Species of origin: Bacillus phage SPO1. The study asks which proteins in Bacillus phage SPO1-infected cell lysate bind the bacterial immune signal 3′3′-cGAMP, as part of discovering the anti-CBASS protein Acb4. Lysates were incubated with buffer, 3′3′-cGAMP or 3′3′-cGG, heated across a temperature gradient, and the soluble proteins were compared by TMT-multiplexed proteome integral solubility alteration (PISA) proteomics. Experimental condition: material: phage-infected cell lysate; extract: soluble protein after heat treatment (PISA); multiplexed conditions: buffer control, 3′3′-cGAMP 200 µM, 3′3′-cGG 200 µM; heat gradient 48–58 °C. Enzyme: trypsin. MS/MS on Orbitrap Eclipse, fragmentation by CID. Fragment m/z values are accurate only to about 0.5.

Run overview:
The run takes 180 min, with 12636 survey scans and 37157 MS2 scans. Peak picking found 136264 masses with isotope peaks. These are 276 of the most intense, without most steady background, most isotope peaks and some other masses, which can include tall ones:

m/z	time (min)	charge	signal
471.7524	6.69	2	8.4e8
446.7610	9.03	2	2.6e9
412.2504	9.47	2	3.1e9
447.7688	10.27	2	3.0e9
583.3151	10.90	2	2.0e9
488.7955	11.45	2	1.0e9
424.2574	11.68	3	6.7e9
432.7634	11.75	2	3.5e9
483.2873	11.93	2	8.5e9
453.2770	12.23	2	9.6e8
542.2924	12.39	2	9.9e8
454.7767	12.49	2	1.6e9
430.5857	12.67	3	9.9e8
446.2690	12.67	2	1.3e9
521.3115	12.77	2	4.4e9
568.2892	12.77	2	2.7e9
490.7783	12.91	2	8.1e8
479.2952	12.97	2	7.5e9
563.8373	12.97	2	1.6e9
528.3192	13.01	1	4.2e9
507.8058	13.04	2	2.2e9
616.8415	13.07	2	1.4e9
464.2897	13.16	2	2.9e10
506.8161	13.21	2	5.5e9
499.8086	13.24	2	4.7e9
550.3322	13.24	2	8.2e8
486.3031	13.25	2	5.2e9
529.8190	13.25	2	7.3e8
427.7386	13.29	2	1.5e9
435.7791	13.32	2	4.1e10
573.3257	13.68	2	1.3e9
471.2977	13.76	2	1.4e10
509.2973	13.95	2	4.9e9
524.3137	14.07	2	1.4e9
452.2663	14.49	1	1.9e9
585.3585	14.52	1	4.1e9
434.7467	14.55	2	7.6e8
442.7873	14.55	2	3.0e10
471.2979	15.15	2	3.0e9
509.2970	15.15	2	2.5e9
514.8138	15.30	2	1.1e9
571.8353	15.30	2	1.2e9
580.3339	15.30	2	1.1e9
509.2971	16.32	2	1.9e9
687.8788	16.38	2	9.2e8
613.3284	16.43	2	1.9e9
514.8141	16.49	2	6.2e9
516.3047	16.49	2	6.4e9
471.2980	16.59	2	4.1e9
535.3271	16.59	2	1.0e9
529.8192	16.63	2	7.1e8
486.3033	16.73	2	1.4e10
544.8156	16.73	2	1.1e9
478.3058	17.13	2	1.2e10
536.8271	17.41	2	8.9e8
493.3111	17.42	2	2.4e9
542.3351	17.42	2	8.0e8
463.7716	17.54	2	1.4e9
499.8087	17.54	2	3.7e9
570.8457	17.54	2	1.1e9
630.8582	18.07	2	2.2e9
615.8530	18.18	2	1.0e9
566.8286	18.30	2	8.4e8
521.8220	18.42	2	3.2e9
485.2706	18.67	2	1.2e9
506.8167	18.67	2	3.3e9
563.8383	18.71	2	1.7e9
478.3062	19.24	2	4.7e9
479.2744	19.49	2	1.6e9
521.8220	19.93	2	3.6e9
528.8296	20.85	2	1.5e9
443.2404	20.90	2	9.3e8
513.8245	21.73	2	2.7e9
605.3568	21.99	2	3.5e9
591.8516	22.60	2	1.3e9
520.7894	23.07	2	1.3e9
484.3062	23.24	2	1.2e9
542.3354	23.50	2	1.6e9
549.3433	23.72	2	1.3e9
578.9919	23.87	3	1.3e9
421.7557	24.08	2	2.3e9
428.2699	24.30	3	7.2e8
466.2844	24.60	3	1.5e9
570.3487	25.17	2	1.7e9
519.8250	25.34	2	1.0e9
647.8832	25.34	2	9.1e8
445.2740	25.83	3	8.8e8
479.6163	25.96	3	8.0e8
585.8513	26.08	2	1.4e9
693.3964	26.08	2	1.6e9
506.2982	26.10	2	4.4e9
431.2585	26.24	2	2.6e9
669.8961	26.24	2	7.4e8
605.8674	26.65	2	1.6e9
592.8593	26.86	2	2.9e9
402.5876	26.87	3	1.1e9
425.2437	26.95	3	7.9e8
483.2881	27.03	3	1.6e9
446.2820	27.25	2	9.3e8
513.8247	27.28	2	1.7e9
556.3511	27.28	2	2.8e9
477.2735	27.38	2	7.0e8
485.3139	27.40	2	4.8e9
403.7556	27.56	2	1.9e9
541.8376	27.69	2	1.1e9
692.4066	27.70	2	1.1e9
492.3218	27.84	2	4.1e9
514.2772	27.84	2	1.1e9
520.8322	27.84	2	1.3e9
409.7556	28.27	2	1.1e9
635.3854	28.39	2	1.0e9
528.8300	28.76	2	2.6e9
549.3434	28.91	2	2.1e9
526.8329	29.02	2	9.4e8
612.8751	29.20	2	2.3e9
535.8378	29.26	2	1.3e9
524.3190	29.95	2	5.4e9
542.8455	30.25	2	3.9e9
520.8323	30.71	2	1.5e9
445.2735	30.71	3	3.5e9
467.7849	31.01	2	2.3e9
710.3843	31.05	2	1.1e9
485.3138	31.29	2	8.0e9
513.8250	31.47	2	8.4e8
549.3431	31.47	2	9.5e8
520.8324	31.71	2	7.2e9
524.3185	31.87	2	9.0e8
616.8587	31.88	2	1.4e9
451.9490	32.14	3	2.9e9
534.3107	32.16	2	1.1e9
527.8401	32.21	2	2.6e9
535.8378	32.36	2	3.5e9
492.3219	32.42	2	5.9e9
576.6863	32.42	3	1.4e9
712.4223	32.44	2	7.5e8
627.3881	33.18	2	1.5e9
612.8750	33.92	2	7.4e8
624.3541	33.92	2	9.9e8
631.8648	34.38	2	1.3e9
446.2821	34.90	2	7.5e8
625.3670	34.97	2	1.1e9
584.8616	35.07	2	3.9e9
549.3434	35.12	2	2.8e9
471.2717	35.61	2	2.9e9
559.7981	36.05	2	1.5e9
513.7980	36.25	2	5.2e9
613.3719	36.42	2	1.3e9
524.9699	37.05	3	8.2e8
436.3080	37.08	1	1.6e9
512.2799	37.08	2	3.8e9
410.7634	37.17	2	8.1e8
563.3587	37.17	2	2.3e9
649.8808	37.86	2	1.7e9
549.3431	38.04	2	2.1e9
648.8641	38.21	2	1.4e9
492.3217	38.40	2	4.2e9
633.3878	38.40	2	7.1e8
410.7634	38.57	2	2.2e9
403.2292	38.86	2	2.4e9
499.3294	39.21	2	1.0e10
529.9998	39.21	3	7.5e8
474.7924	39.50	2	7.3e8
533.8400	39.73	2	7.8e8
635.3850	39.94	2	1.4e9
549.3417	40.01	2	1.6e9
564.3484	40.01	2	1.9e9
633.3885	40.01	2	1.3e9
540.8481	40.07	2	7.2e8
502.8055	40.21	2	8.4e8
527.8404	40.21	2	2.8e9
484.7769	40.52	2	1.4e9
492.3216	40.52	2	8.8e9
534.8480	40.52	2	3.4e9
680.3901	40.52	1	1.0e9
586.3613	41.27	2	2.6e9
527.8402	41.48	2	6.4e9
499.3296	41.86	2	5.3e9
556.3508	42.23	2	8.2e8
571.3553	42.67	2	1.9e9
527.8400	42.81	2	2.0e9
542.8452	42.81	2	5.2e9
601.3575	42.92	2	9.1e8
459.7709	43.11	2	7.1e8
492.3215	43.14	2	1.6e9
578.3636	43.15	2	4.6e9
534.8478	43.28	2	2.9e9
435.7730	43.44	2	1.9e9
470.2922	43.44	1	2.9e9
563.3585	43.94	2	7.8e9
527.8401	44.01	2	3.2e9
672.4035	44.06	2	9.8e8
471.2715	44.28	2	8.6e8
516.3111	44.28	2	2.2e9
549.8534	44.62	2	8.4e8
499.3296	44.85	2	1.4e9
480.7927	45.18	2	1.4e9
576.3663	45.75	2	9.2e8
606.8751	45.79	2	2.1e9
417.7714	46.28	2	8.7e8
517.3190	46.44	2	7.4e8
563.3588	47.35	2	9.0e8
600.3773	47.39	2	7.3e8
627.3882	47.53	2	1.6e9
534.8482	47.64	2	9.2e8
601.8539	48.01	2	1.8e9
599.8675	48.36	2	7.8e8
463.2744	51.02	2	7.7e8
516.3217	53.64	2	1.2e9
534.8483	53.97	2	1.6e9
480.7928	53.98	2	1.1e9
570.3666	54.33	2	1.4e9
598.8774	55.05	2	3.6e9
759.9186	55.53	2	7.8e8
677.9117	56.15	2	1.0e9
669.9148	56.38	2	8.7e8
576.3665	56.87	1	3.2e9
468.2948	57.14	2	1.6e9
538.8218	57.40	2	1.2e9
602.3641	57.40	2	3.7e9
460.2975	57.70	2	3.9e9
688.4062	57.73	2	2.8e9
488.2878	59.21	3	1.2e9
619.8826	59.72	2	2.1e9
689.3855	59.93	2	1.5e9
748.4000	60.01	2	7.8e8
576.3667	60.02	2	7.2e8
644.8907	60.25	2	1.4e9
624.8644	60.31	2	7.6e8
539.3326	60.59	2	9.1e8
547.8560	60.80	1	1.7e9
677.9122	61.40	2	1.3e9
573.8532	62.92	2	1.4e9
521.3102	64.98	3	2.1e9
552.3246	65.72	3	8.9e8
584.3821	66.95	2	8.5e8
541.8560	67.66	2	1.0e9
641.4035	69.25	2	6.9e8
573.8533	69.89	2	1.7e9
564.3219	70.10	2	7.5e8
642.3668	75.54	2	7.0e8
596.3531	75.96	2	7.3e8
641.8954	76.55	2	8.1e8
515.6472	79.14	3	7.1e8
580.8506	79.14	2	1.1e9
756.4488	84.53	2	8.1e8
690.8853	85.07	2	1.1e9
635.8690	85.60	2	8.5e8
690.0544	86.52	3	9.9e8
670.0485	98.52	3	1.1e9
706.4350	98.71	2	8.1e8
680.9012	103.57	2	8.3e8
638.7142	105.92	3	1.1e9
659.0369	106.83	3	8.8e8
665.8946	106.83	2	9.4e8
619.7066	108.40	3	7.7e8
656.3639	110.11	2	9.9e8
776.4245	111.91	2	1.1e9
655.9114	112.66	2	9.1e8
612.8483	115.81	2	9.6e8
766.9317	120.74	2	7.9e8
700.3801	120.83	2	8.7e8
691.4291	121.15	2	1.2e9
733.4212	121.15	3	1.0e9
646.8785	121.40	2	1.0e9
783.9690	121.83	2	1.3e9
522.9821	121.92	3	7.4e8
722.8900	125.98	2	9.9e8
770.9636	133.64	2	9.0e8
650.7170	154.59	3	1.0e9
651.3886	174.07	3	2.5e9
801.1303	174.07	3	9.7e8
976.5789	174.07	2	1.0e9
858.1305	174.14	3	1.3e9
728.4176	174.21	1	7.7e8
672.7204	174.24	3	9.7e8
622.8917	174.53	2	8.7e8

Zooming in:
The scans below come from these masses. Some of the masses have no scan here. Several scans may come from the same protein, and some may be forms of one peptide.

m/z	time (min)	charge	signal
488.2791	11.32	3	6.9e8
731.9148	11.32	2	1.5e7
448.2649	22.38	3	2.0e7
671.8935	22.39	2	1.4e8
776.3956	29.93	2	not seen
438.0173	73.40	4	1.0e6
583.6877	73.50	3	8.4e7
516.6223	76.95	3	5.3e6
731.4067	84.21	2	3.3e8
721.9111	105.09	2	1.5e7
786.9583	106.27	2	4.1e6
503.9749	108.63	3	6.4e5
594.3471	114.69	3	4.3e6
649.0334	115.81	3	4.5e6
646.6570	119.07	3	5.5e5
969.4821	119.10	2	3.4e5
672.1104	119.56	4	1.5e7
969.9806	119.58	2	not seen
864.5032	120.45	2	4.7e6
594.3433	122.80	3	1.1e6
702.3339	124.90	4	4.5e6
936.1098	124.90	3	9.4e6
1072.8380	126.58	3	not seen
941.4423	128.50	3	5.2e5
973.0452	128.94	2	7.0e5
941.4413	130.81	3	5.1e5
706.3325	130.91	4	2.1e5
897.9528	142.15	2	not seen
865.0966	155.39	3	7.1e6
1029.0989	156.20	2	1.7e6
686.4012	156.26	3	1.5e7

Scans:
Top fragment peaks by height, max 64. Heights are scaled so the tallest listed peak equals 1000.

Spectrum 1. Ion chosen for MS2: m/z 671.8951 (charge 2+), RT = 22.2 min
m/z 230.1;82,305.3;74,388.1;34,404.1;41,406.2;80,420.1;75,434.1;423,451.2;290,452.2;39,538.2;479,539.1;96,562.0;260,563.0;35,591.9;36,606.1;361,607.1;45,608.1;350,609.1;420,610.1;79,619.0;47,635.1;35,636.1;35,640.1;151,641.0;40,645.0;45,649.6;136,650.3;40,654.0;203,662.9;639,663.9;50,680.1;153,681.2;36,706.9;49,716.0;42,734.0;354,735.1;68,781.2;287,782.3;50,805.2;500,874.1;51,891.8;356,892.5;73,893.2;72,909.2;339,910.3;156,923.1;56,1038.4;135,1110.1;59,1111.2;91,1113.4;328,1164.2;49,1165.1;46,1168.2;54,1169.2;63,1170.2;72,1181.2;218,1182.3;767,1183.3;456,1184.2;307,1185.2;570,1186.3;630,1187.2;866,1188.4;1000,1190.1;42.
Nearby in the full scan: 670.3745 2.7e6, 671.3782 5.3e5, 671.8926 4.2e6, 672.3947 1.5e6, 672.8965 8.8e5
Likeliest peptide: [TMTpro]-EQTAASK[TMTpro]
Probability: 99%
Other possibilities: none
Peak assignments:
- a_1, 406.2
- b_1, 434.1
- y_1, 451.2
- y_1 iso1, 452.2
- y_2, 538.2
- y_2 iso1, 539.1
- b_2, 562.0
- b_2 iso1, 563.0
- y_3, 609.1
- y_3 iso1, 610.1
- a_3, 635.1
- b_3-H2O, 645.0
- precursor-H2O²⁺, 662.9
- y_4, 680.1
- y_4 iso1, 681.2
- b_4-H2O, 716.0
- b_4, 734.0
- b_4 iso1, 735.1
- y_5, 781.2
- y_5 iso1, 782.3
- b_5, 805.2
- b_6-H2O, 874.1
- y_6, 909.2
- y_6 iso1, 910.3

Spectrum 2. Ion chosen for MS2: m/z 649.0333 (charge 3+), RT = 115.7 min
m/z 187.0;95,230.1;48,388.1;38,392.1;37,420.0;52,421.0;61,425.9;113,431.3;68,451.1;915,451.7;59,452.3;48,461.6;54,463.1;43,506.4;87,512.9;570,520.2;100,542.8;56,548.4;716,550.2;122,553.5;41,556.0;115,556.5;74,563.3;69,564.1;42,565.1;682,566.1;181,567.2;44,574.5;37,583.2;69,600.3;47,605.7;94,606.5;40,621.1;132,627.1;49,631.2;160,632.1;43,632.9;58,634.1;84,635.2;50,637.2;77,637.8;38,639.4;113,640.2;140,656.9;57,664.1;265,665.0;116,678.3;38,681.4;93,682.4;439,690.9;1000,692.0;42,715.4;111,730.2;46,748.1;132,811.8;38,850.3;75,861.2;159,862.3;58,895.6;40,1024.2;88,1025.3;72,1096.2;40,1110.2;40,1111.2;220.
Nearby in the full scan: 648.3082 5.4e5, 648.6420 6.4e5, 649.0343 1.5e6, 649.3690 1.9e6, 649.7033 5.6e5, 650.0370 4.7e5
Likeliest peptide: [TMTpro]-DNLTLYAN[Deamidated]AVNK[TMTpro]
Probability: 98%
Other possibilities: none
Peak assignments:
- a_1, 392.1
- b_1, 420.0
- y_1, 451.1
- b_6²⁺, 512.9
- y_7²⁺, 542.8
- b_7²⁺, 548.4
- y_2, 565.1
- y_2 iso1, 566.1
- b_8²⁺, 605.7
- y_3, 664.1
- y_3 iso1, 665.0
- b_10²⁺, 690.9
- b_4-H2O, 730.2
- b_4 or b_11²⁺, 748.1
- y_5, 850.3
- b_5, 861.2
- b_5 iso1, 862.3
- b_6, 1024.2
- b_6 iso1, 1025.3

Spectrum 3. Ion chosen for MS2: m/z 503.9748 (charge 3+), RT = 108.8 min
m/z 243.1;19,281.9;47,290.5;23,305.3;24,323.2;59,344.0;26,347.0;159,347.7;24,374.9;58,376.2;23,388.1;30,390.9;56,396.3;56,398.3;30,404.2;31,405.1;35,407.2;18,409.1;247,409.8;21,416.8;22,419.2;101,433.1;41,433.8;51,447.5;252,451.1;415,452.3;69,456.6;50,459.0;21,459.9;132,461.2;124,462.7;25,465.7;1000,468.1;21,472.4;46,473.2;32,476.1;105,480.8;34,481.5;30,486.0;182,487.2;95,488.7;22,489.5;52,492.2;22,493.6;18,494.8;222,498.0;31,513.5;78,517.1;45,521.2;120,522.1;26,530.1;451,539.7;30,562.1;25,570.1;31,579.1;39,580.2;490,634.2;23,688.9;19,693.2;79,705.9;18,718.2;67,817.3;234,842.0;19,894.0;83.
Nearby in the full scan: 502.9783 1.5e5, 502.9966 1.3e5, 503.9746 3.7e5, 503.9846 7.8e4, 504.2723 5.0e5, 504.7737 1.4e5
Likeliest peptide: [TMTpro]-NIGEVIEK[TMTpro]
Probability: 95%
Other possibilities: none
Peak assignments:
- y_3²⁺, 347.0
- b_5²⁺, 409.1
- b_1, 419.2
- y_1, 451.1
- y_1 iso1, 452.3
- b_6²⁺, 465.7
- b_7-H2O²⁺, 521.2
- b_7²⁺, 530.1
- y_2, 580.2
- b_4, 718.2
- b_5, 817.3

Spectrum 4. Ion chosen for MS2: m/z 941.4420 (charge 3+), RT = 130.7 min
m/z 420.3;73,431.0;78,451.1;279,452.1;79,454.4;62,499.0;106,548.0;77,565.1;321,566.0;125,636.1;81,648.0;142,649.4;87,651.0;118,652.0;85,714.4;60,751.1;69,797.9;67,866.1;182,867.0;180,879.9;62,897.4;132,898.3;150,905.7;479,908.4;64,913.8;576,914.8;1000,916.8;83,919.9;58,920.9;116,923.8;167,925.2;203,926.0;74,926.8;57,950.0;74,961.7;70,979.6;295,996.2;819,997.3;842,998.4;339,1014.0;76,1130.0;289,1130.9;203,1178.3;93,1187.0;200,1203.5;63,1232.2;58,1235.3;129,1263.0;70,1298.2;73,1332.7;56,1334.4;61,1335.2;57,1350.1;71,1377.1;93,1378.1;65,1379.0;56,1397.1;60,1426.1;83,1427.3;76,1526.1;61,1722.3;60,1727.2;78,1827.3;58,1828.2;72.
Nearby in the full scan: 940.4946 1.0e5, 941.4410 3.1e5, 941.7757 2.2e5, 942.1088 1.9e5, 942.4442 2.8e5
Likeliest peptide: [TMTpro]-GVM[Oxidation]TSEAPGFEGM[Dioxidation]FYDDANK[TMTpro]
Probability: 85%
Other possibilities: none
Peak assignments:
- y_1, 451.1
- y_1 iso1, 452.1
- y_2, 565.1
- y_2 iso1, 566.0
- y_3, 636.1
- b_10²⁺, 649.4
- y_4, 751.1
- y_5, 866.1
- b_14²⁺, 897.4
- y_13²⁺, 913.8
- b_6, 925.2
- b_6 iso1, 926.0
- b_7, 996.2
- y_15²⁺, 1014.0
- b_18²⁺, 1130.0

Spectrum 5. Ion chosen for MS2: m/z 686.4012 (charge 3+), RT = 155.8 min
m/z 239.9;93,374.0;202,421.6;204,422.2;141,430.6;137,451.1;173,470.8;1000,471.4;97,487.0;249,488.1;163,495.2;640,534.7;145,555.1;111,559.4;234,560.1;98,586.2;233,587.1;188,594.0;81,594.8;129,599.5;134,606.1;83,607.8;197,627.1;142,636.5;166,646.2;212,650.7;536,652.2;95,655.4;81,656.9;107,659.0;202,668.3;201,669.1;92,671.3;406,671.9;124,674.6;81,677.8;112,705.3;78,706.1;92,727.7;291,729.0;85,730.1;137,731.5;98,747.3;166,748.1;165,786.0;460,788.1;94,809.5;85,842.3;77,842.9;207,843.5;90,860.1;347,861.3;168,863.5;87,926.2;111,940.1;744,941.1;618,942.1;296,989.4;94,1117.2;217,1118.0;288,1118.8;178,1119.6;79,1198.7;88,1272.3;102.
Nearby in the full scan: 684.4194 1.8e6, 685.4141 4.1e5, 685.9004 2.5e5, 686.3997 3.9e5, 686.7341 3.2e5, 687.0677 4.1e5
Likeliest peptide: [TMTpro]-EIVTIEQPGSIVLQAR
Probability: 99%
Other possibilities: none
Peak assignments:
- y_3, 374.0
- y_8²⁺, 422.2
- y_9²⁺, 470.8
- y_4, 487.0
- b_6²⁺, 495.2
- y_10²⁺, 534.7
- y_5, 586.2
- b_8²⁺, 607.8
- b_9-H2O²⁺, 627.1
- b_9²⁺, 636.5
- b_3, 646.2
- y_13²⁺, 706.1
- b_4, 747.3
- b_12²⁺ or y_7, 786.0
- b_5, 860.1
- b_5 iso1, 861.3
- y_9, 940.1
- b_6, 989.4
- b_7, 1117.2

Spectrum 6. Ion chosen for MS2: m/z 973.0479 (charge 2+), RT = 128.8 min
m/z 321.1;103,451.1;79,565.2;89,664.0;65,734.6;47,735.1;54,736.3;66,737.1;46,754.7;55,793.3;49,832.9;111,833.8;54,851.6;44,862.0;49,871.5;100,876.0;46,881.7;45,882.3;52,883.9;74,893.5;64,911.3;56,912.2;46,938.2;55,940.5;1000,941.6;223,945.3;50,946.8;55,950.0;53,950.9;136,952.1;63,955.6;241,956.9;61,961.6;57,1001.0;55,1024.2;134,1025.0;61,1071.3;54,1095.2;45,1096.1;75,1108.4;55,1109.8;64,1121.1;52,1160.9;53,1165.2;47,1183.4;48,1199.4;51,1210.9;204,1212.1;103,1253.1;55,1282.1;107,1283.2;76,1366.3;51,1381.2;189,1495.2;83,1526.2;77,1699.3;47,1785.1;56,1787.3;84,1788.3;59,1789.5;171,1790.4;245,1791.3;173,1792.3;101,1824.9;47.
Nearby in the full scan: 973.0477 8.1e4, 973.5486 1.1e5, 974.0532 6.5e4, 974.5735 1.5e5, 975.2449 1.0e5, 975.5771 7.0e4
Likeliest peptide: [TMTpro]-DNLTLYAN[Deamidated]AVNK[TMTpro]
Probability: 80%
Other possibilities: [TMTpro]-DN[Deamidated]LTLYANAVNK[TMTpro] - 10%
Peak assignments (first sequence):
- y_5-H2O, 832.9
- b_8, 1210.9
- b_8 iso1, 1212.1
- b_9 or y_9-NH3, 1282.1
- b_10, 1381.2
- b_11, 1495.2
- y_11, 1526.2

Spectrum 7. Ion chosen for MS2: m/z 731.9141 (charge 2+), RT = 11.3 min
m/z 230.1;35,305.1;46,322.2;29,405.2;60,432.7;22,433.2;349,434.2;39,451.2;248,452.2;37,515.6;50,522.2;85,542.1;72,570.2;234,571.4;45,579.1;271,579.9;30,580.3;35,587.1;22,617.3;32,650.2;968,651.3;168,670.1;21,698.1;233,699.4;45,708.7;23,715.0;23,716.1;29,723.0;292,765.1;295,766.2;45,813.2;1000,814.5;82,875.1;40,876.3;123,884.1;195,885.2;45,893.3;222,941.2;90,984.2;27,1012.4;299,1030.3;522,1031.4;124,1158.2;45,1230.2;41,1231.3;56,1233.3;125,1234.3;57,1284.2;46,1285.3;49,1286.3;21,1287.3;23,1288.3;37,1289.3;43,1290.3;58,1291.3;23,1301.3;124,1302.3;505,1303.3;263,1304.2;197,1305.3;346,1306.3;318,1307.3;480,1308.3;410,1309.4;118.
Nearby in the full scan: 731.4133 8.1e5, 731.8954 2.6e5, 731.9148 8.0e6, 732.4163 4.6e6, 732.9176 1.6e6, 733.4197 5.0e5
Likeliest peptide: [TMTpro]-QHQDAGAK[TMTpro]
Probability: 99%
Other possibilities: none
Peak assignments:
- a_1, 405.2
- b_1 or y_1-H2O, 433.2
- y_1, 451.2
- y_1 iso1, 452.2
- y_7²⁺, 515.6
- y_2, 522.2
- a_2, 542.1
- b_2, 570.2
- b_2 iso1, 571.4
- y_3, 579.1
- y_4, 650.2
- y_4 iso1, 651.3
- a_3, 670.1
- b_3, 698.1
- precursor-H2O²⁺, 723.0
- y_5, 765.1
- y_5 iso1, 766.2
- b_4, 813.2
- y_6-NH3, 876.3
- b_5, 884.1
- b_5 iso1, 885.2
- y_6, 893.3
- b_6, 941.2
- b_7 or y_7-H2O, 1012.4
- y_7, 1030.3
- y_7 iso1, 1031.4

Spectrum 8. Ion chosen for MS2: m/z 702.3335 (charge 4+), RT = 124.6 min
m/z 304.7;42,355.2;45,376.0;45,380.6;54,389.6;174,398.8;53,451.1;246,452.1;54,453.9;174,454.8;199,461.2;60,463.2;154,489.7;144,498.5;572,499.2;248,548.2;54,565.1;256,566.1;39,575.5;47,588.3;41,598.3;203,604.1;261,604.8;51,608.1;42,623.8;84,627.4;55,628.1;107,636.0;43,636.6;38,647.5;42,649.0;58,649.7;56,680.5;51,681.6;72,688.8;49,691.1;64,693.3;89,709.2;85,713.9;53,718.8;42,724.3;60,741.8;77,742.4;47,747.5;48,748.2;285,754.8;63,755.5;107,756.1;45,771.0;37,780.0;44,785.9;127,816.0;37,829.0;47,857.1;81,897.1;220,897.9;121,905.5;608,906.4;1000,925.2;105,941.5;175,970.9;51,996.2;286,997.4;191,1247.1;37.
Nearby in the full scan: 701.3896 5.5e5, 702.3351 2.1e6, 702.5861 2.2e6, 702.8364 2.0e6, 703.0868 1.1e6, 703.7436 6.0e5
Compared with scan 4, this peptide measures about 16.00 Da lighter. Shared peaks include that scan's b_6, b_7, y_1 and y_2.
Likeliest peptide: [TMTpro]-GVM[Oxidation]TSEAPGFEGM[Oxidation]FYDDANK[TMTpro]
Probability: 99%
Other possibilities: none
Peak assignments:
- y_4²⁺, 376.0
- y_1, 451.1
- y_1 iso1, 452.1
- b_2, 461.2
- b_6²⁺, 463.2
- b_7²⁺, 498.5
- y_2-NH3, 548.2
- y_2, 565.1
- y_2 iso1, 566.1
- b_3, 608.1
- b_4, 709.2
- y_10²⁺, 755.5
- y_12²⁺, 857.1
- y_13²⁺, 906.4
- b_6, 925.2
- y_14²⁺, 941.5
- b_15²⁺, 970.9
- b_7, 996.2
- b_7 iso1, 997.4

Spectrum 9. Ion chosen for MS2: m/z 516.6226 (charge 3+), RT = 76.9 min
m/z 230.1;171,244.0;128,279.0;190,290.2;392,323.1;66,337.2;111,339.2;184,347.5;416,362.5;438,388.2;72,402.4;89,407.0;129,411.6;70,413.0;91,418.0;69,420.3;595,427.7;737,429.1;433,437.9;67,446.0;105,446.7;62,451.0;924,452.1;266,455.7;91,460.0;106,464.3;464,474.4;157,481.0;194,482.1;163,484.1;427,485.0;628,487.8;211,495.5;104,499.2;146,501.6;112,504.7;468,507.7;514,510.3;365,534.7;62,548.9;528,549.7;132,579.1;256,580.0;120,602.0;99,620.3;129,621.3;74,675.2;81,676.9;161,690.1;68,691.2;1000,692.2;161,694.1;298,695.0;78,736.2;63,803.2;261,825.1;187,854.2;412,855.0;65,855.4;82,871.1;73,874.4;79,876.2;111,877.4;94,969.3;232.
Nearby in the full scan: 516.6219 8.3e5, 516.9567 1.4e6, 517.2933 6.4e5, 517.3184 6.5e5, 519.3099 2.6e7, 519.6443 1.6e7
Likeliest peptide: [TMTpro]-DLSAYDQK[TMTpro]
Probability: 99%
Other possibilities: none
Peak assignments:
- y_2²⁺, 290.2
- b_4-H2O²⁺, 337.2
- y_3²⁺, 347.5
- b_5²⁺, 427.7
- y_4²⁺, 429.1
- y_1, 451.0
- y_1 iso1, 452.1
- b_6²⁺, 485.0
- b_7²⁺, 548.9
- y_2, 579.1
- y_2 iso1, 580.0
- b_3, 620.3
- b_4, 691.2
- b_4 iso1, 692.2
- y_3, 694.1
- y_3 iso1, 695.0
- b_5, 854.2
- b_6, 969.3

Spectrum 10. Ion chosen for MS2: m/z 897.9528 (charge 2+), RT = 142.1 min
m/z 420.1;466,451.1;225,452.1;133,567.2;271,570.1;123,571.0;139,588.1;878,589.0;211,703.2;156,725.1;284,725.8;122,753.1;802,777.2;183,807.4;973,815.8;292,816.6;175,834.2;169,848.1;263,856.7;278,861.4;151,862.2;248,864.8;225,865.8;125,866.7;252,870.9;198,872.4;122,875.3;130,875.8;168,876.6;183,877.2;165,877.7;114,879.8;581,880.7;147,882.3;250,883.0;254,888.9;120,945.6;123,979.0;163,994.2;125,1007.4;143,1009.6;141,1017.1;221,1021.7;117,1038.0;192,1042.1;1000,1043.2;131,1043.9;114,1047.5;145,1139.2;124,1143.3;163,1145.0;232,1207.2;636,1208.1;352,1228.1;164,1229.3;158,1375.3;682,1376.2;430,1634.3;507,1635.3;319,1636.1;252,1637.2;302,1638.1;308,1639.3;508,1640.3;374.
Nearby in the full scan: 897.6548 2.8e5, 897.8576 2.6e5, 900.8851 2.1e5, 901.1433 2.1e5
Likeliest peptide: [TMTpro]-DFWPELDQSPTR
Probability: 95%
Other possibilities: none
Peak assignments:
- b_1, 420.1
- b_2, 567.2
- y_5-H2O, 570.1
- y_5-NH3, 571.0
- y_5, 588.1
- y_5 iso1, 589.0
- y_6, 703.2
- a_3, 725.1
- b_3, 753.1
- precursor-H2O²⁺, 888.9
- y_9, 1042.1
- y_9 iso1, 1043.2
- b_7, 1207.2
- b_7 iso1, 1208.1
- y_10, 1228.1
- y_10 iso1, 1229.3
- y_11, 1375.3
- y_11 iso1, 1376.2

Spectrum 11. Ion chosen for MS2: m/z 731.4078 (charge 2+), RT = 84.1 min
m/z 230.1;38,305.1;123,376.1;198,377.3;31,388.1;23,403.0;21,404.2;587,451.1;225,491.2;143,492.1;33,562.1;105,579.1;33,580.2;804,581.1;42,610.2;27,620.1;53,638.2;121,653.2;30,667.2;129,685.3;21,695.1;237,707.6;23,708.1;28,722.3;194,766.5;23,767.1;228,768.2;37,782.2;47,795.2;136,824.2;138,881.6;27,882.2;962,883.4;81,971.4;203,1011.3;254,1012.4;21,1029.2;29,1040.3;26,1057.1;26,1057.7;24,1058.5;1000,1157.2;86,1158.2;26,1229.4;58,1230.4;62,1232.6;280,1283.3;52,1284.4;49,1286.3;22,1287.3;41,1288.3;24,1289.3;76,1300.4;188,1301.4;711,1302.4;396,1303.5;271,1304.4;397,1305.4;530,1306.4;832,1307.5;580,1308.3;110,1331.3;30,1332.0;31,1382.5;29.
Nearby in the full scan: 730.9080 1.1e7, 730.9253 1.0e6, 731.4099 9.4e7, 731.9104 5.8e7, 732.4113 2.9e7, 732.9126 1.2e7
Likeliest peptide: [TMTpro]-VSFEDEK[TMTpro]
Probability: 99%
Other possibilities: none
Peak assignments:
- a_1, 376.1
- b_1, 404.2
- y_1, 451.1
- b_2, 491.2
- b_2 iso1, 492.1
- y_2-H2O, 562.1
- y_2, 580.2
- y_2 iso1, 581.1
- a_3, 610.2
- b_3-H2O, 620.1
- b_3, 638.2
- y_3, 695.1
- precursor-H2O²⁺, 722.3
- b_4, 767.1
- b_4 iso1, 768.2
- y_4, 824.2
- b_5, 882.2
- y_5, 971.4
- b_6, 1011.3
- b_6 iso1, 1012.4
- y_6-H2O, 1040.3
- y_6, 1058.5

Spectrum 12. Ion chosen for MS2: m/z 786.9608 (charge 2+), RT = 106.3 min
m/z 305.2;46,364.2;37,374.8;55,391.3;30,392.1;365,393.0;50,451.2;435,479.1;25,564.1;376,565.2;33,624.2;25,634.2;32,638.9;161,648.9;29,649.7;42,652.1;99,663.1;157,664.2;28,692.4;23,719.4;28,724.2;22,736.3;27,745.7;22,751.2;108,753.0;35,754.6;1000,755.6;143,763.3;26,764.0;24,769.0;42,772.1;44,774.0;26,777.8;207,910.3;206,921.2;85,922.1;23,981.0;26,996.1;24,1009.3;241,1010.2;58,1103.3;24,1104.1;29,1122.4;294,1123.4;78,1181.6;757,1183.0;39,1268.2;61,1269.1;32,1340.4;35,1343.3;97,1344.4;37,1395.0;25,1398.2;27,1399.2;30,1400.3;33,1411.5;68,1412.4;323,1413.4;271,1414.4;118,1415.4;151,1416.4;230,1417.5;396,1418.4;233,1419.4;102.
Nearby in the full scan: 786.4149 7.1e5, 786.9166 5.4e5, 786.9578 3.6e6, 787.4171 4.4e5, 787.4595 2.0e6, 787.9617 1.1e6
Likeliest peptide: [TMTpro]-SPYEEVLK[TMTpro]
Probability: 90%
Other possibilities: none
Peak assignments:
- a_1, 364.2
- b_1, 392.1
- b_1 iso1, 393.0
- y_1, 451.2
- y_2, 564.1
- y_2 iso1, 565.2
- a_3, 624.2
- b_3-H2O, 634.2
- b_3, 652.1
- y_3, 663.1
- y_3 iso1, 664.2
- b_4-H2O, 763.3
- precursor-H2O²⁺, 777.8
- b_5, 910.3
- y_5, 921.2
- y_5 iso1, 922.1
- b_6, 1009.3
- b_6 iso1, 1010.2
- b_7, 1122.4
- b_7 iso1, 1123.4
- y_7, 1181.6

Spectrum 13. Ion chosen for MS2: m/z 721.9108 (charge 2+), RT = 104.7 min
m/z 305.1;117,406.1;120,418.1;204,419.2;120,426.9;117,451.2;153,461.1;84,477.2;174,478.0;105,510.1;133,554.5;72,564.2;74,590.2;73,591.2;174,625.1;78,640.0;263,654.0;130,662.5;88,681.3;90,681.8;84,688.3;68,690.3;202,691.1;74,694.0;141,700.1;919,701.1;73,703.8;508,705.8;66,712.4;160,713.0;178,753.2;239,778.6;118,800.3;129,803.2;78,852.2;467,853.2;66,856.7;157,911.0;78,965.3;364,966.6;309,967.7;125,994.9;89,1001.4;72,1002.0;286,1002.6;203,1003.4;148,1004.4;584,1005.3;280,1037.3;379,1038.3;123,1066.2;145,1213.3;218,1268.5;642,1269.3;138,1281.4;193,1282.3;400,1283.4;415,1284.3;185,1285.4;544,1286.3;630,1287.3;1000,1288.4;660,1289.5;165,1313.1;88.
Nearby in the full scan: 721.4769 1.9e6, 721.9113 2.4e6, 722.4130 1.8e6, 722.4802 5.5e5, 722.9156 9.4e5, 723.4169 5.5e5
Likeliest peptide: [TMTpro]-TAYLVITSDR
Probability: 99%
Other possibilities: none
Peak assignments:
- b_1, 406.1
- b_2, 477.2
- y_5, 591.2
- b_3, 640.0
- y_6, 690.3
- precursor-H2O²⁺, 713.0
- b_4, 753.2
- y_7, 803.2
- b_5, 852.2
- b_5 iso1, 853.2
- b_6, 965.3
- y_8, 966.6
- y_8 iso1, 967.7
- y_9, 1037.3
- y_9 iso1, 1038.3
- b_7, 1066.2
- b_9, 1268.5

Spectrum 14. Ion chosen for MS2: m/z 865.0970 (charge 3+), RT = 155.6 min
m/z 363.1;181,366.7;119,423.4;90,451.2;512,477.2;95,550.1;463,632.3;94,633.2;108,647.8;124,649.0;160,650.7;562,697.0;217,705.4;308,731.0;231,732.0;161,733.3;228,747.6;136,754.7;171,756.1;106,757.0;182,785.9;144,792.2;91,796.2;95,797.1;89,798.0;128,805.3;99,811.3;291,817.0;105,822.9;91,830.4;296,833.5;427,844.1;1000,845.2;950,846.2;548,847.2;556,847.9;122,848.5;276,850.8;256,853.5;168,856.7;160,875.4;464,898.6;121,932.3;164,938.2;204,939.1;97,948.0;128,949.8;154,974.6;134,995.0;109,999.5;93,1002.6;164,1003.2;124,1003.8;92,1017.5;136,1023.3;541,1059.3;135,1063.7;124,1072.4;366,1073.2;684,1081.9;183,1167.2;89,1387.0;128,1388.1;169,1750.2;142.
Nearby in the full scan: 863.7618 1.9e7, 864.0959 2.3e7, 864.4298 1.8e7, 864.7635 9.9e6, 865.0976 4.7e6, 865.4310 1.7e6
Likeliest peptide: no reliable match

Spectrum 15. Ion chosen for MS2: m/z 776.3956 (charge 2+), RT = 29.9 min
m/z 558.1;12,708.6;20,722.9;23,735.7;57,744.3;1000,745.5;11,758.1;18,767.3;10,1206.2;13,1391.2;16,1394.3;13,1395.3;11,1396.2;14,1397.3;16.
Likeliest peptide: [TMTpro]-NM[Oxidation]NANEVIGNR
Probability: 60%
Other possibilities: none
Peak assignments: nothing assigned

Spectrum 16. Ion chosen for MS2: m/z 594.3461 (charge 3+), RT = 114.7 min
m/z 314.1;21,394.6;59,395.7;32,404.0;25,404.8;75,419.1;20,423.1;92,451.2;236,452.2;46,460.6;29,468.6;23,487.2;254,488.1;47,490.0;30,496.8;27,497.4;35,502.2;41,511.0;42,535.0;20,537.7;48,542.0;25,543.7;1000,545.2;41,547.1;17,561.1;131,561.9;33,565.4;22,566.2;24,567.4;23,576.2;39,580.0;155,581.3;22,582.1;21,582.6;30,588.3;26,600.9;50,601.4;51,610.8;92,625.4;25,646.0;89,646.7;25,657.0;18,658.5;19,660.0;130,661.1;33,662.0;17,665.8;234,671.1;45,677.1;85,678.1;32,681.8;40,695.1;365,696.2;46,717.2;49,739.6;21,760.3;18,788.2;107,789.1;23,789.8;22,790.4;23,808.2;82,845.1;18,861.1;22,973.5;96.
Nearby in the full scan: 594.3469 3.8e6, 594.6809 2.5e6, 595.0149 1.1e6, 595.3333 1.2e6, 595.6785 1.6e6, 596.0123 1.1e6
Likeliest peptide: [TMTpro]-ELIGAGQLDEK[TMTpro]
Probability: 99%
Other possibilities: none
Peak assignments:
- b_6²⁺, 423.1
- y_1, 451.2
- y_1 iso1, 452.2
- y_5²⁺, 468.6
- b_7²⁺, 487.2
- b_8²⁺, 543.7
- b_2, 547.1
- y_8²⁺, 561.1
- y_2, 580.0
- b_3, 660.0
- b_3 iso1, 661.1
- y_3-H2O, 677.1
- y_3-H2O iso1, 678.1
- y_3, 695.1
- y_3 iso1, 696.2
- b_4, 717.2
- b_5, 788.2
- b_5 iso1, 789.1
- y_4, 808.2
- b_7, 973.5

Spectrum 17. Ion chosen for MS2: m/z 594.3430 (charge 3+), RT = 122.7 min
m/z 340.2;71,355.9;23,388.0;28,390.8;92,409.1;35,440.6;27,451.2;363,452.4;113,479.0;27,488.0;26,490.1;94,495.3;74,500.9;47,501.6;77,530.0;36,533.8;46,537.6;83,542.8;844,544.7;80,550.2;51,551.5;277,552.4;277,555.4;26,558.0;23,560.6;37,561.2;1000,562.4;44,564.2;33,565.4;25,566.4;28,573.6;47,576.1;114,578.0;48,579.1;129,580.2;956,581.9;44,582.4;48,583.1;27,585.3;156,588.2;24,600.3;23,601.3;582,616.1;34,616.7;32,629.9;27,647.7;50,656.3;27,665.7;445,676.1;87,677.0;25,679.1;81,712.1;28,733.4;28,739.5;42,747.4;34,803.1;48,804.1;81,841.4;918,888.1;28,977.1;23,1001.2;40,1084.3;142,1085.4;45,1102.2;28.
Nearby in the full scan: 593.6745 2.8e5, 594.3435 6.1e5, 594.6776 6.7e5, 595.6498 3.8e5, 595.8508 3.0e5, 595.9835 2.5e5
Likeliest peptide: [TMTpro]-LEEPDLTVEK[TMTpro]
Probability: 98%
Other possibilities: none
Peak assignments:
- y_4²⁺, 390.8
- y_1, 451.2
- b_7-H2O²⁺, 542.8
- b_7²⁺, 551.5
- y_2, 580.2
- b_8²⁺, 601.3
- b_9²⁺, 665.7
- b_3, 676.1
- b_3 iso1, 677.0
- y_3, 679.1
- b_5, 888.1
- b_6, 1001.2
- b_7-H2O, 1084.3
- b_7-H2O iso1, 1085.4

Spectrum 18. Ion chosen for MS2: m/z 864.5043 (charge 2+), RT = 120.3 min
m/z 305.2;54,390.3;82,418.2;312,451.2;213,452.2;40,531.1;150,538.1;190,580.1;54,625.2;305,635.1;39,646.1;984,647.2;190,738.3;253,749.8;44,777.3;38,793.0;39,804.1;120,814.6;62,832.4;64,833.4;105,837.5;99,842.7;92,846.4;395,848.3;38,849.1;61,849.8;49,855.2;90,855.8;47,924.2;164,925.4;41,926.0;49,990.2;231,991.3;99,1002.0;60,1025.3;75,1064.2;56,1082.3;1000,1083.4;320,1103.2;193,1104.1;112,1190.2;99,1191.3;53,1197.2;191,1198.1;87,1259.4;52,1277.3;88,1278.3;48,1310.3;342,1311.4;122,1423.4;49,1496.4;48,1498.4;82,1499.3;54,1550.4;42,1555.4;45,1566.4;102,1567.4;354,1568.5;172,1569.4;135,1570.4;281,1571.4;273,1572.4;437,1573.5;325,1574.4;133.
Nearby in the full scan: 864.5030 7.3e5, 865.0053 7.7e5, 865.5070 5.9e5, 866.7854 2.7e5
Likeliest peptide: [TMTpro]-LLDGTGELSSK[TMTpro]
Probability: 99%
Other possibilities: none
Peak assignments:
- a_1, 390.3
- b_1, 418.2
- y_1, 451.2
- y_1 iso1, 452.2
- b_2, 531.1
- y_2, 538.1
- y_3, 625.2
- b_3, 646.1
- b_3 iso1, 647.2
- y_4, 738.3
- b_5, 804.1
- precursor-H2O²⁺, 855.2
- y_6, 924.2
- y_6 iso1, 925.4
- b_7, 990.2
- b_7 iso1, 991.3
- y_7, 1025.3
- y_8-H2O, 1064.2
- y_8, 1082.3
- y_8 iso1, 1083.4
- b_8, 1103.2
- b_8 iso1, 1104.1
- b_9, 1190.2
- b_9 iso1, 1191.3
- y_9, 1197.2
- y_9 iso1, 1198.1
- b_10-H2O, 1259.4
- b_10, 1277.3
- b_10 iso1, 1278.3
- y_10, 1310.3
- y_10 iso1, 1311.4

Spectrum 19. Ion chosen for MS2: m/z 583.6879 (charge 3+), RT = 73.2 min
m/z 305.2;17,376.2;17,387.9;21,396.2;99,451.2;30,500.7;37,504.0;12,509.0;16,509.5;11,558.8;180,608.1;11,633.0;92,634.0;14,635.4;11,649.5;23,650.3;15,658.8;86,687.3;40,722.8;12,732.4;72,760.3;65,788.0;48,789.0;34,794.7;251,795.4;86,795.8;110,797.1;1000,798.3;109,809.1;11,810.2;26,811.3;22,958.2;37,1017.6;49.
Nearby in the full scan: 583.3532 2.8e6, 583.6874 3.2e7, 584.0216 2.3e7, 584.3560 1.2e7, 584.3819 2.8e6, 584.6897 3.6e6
Likeliest peptide: [TMTpro]-AQEVPEAIRK[TMTpro]
Probability: 99%
Other possibilities: none
Peak assignments:
- b_1, 376.2
- y_4²⁺, 396.2
- y_1, 451.2
- y_7²⁺, 558.8
- b_3, 633.0
- b_3 iso1, 634.0
- y_9²⁺, 687.3
- b_4, 732.4
- b_6, 958.2
- y_6, 1017.6

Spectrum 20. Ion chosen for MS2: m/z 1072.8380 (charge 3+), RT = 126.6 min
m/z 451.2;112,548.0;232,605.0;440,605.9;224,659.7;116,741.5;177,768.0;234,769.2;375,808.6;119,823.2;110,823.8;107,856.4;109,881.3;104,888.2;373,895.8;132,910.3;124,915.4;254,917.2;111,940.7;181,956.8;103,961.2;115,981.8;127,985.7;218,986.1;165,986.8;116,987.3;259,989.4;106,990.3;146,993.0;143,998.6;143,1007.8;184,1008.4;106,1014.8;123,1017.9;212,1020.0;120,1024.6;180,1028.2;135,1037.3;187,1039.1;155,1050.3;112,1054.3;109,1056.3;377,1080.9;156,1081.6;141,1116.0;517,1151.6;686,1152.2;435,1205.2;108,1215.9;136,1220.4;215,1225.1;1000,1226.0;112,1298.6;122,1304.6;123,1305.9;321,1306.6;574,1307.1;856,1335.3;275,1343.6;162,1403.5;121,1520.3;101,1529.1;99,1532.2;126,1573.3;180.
Likeliest peptide: [TMTpro]-EAM[Oxidation]DEIGHDYYEAEGEAAFYGPK[TMTpro]
Probability: 98%
Other possibilities: none
Peak assignments:
- y_1, 451.2
- y_2, 548.0
- y_3, 605.0
- y_3 iso1, 605.9
- b_9²⁺, 659.7
- y_4, 768.0
- y_5, 915.4
- y_6, 986.1
- b_14²⁺, 987.3
- b_17²⁺, 1116.0
- b_18²⁺, 1151.6
- b_19-H2O²⁺, 1215.9
- b_19²⁺ or y_19²⁺, 1225.1
- b_20²⁺, 1306.6
- b_21²⁺, 1335.3

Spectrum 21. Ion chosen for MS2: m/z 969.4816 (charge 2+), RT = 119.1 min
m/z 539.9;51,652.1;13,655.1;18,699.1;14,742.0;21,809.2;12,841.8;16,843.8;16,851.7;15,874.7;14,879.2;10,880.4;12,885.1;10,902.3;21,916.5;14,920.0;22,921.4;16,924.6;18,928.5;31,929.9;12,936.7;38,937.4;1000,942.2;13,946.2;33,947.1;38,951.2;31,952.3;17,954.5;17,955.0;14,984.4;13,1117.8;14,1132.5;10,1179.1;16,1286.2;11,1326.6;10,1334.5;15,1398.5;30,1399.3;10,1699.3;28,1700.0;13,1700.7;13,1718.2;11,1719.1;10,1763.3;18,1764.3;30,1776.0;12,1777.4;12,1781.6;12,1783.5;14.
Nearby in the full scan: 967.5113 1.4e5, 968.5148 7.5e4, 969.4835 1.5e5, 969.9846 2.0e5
Likeliest peptide: [TMTpro]-SLM[Oxidation]QGFIVSDYSDR
Probability: 99%
Other possibilities: none
Peak assignments:
- y_4, 539.9
- y_6, 742.0
- y_8-NH3, 937.4
- b_10, 1398.5
- b_10 iso1, 1399.3

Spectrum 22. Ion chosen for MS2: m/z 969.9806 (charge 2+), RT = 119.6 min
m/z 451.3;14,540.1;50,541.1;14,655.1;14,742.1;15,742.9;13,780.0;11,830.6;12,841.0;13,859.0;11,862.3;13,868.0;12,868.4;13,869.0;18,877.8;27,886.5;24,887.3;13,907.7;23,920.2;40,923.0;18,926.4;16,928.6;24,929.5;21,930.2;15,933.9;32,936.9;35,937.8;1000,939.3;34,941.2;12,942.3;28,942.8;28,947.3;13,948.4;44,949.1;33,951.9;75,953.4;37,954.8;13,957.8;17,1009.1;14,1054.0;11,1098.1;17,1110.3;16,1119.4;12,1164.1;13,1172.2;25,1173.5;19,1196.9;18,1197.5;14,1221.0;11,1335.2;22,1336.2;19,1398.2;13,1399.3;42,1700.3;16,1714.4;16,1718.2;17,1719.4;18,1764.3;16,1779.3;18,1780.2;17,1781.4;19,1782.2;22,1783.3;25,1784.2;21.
Likeliest peptide: [TMTpro]-SLM[Oxidation]QGFIVSDYSDR with an M+1 precursor
Probability: 95%
Other possibilities: none
Peak assignments:
- y_4, 540.1
- y_4 iso1, 541.1

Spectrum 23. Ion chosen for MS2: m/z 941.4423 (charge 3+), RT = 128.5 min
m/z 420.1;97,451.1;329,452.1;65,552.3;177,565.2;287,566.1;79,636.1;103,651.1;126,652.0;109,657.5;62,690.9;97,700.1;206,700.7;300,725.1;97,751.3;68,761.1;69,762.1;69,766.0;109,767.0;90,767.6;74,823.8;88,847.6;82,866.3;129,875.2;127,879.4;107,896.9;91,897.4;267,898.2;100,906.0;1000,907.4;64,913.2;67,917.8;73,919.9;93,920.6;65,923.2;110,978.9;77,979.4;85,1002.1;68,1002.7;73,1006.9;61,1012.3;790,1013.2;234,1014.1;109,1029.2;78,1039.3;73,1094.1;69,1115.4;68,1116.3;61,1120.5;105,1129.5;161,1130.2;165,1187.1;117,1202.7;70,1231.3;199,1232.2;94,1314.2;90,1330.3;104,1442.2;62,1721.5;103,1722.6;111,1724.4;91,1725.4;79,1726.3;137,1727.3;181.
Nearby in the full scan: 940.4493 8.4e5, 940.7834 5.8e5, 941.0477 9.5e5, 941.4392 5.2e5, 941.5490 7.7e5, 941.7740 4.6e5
The same precursor as scan 4, but 2 min earlier. A modification may sit on another residue here, which would move the fragments between the two sites. Shared peaks include scan 4's b_14²⁺, b_18²⁺, y_1, y_2, y_3, y_4 and y_5.
Likeliest peptide: [TMTpro]-GVM[Dioxidation]TSEAPGFEGM[Oxidation]FYDDANK[TMTpro]
Probability: 80%
Other possibilities: none
Peak assignments:
- y_1, 451.1
- y_1 iso1, 452.1
- y_2, 565.2
- y_2 iso1, 566.1
- y_3, 636.1
- b_10²⁺, 657.5
- y_9²⁺, 690.9
- b_4, 725.1
- y_4, 751.3
- b_13²⁺, 823.8
- y_5, 866.3
- b_14²⁺, 897.4
- y_13²⁺, 906.0
- a_6, 913.2
- b_6-H2O, 923.2
- b_15²⁺, 978.9
- b_7, 1012.3
- b_7 iso1, 1013.2
- y_6, 1029.2
- b_17²⁺, 1094.1
- b_18-H2O²⁺, 1120.5
- b_18²⁺, 1129.5
- y_19²⁺, 1231.3

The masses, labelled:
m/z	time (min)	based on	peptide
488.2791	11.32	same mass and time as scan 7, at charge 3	[TMTpro]-QHQDAGAK[TMTpro]
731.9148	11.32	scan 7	[TMTpro]-QHQDAGAK[TMTpro]
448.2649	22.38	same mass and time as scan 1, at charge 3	[TMTpro]-EQTAASK[TMTpro]
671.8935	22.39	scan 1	[TMTpro]-EQTAASK[TMTpro]
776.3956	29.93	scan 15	[TMTpro]-NM[Oxidation]NANEVIGNR (uncertain)
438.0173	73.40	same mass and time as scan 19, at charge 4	[TMTpro]-AQEVPEAIRK[TMTpro]
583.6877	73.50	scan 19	[TMTpro]-AQEVPEAIRK[TMTpro]
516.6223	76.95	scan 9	[TMTpro]-DLSAYDQK[TMTpro]
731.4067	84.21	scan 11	[TMTpro]-VSFEDEK[TMTpro]
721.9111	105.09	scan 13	[TMTpro]-TAYLVITSDR
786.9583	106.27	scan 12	[TMTpro]-SPYEEVLK[TMTpro]
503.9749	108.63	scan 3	[TMTpro]-NIGEVIEK[TMTpro]
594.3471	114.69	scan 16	[TMTpro]-ELIGAGQLDEK[TMTpro]
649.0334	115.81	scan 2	[TMTpro]-DNLTLYAN[Deamidated]AVNK[TMTpro]
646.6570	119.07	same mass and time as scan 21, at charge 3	[TMTpro]-SLM[Oxidation]QGFIVSDYSDR
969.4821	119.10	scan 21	[TMTpro]-SLM[Oxidation]QGFIVSDYSDR
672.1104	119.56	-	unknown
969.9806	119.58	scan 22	[TMTpro]-SLM[Oxidation]QGFIVSDYSDR with an M+1 precursor
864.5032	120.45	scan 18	[TMTpro]-LLDGTGELSSK[TMTpro]
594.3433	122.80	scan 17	[TMTpro]-LEEPDLTVEK[TMTpro]
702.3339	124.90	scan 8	[TMTpro]-GVM[Oxidation]TSEAPGFEGM[Oxidation]FYDDANK[TMTpro]
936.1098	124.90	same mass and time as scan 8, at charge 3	[TMTpro]-GVM[Oxidation]TSEAPGFEGM[Oxidation]FYDDANK[TMTpro]
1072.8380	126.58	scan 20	[TMTpro]-EAM[Oxidation]DEIGHDYYEAEGEAAFYGPK[TMTpro]
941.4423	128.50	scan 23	[TMTpro]-GVM[Dioxidation]TSEAPGFEGM[Oxidation]FYDDANK[TMTpro] (uncertain)
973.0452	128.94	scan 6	[TMTpro]-DNLTLYAN[Deamidated]AVNK[TMTpro] (site uncertain)
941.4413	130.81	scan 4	[TMTpro]-GVM[Oxidation]TSEAPGFEGM[Dioxidation]FYDDANK[TMTpro]
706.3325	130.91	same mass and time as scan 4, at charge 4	[TMTpro]-GVM[Oxidation]TSEAPGFEGM[Dioxidation]FYDDANK[TMTpro]
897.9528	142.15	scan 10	[TMTpro]-DFWPELDQSPTR
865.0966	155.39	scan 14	unknown
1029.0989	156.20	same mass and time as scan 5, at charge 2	[TMTpro]-EIVTIEQPGSIVLQAR
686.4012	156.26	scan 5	[TMTpro]-EIVTIEQPGSIVLQAR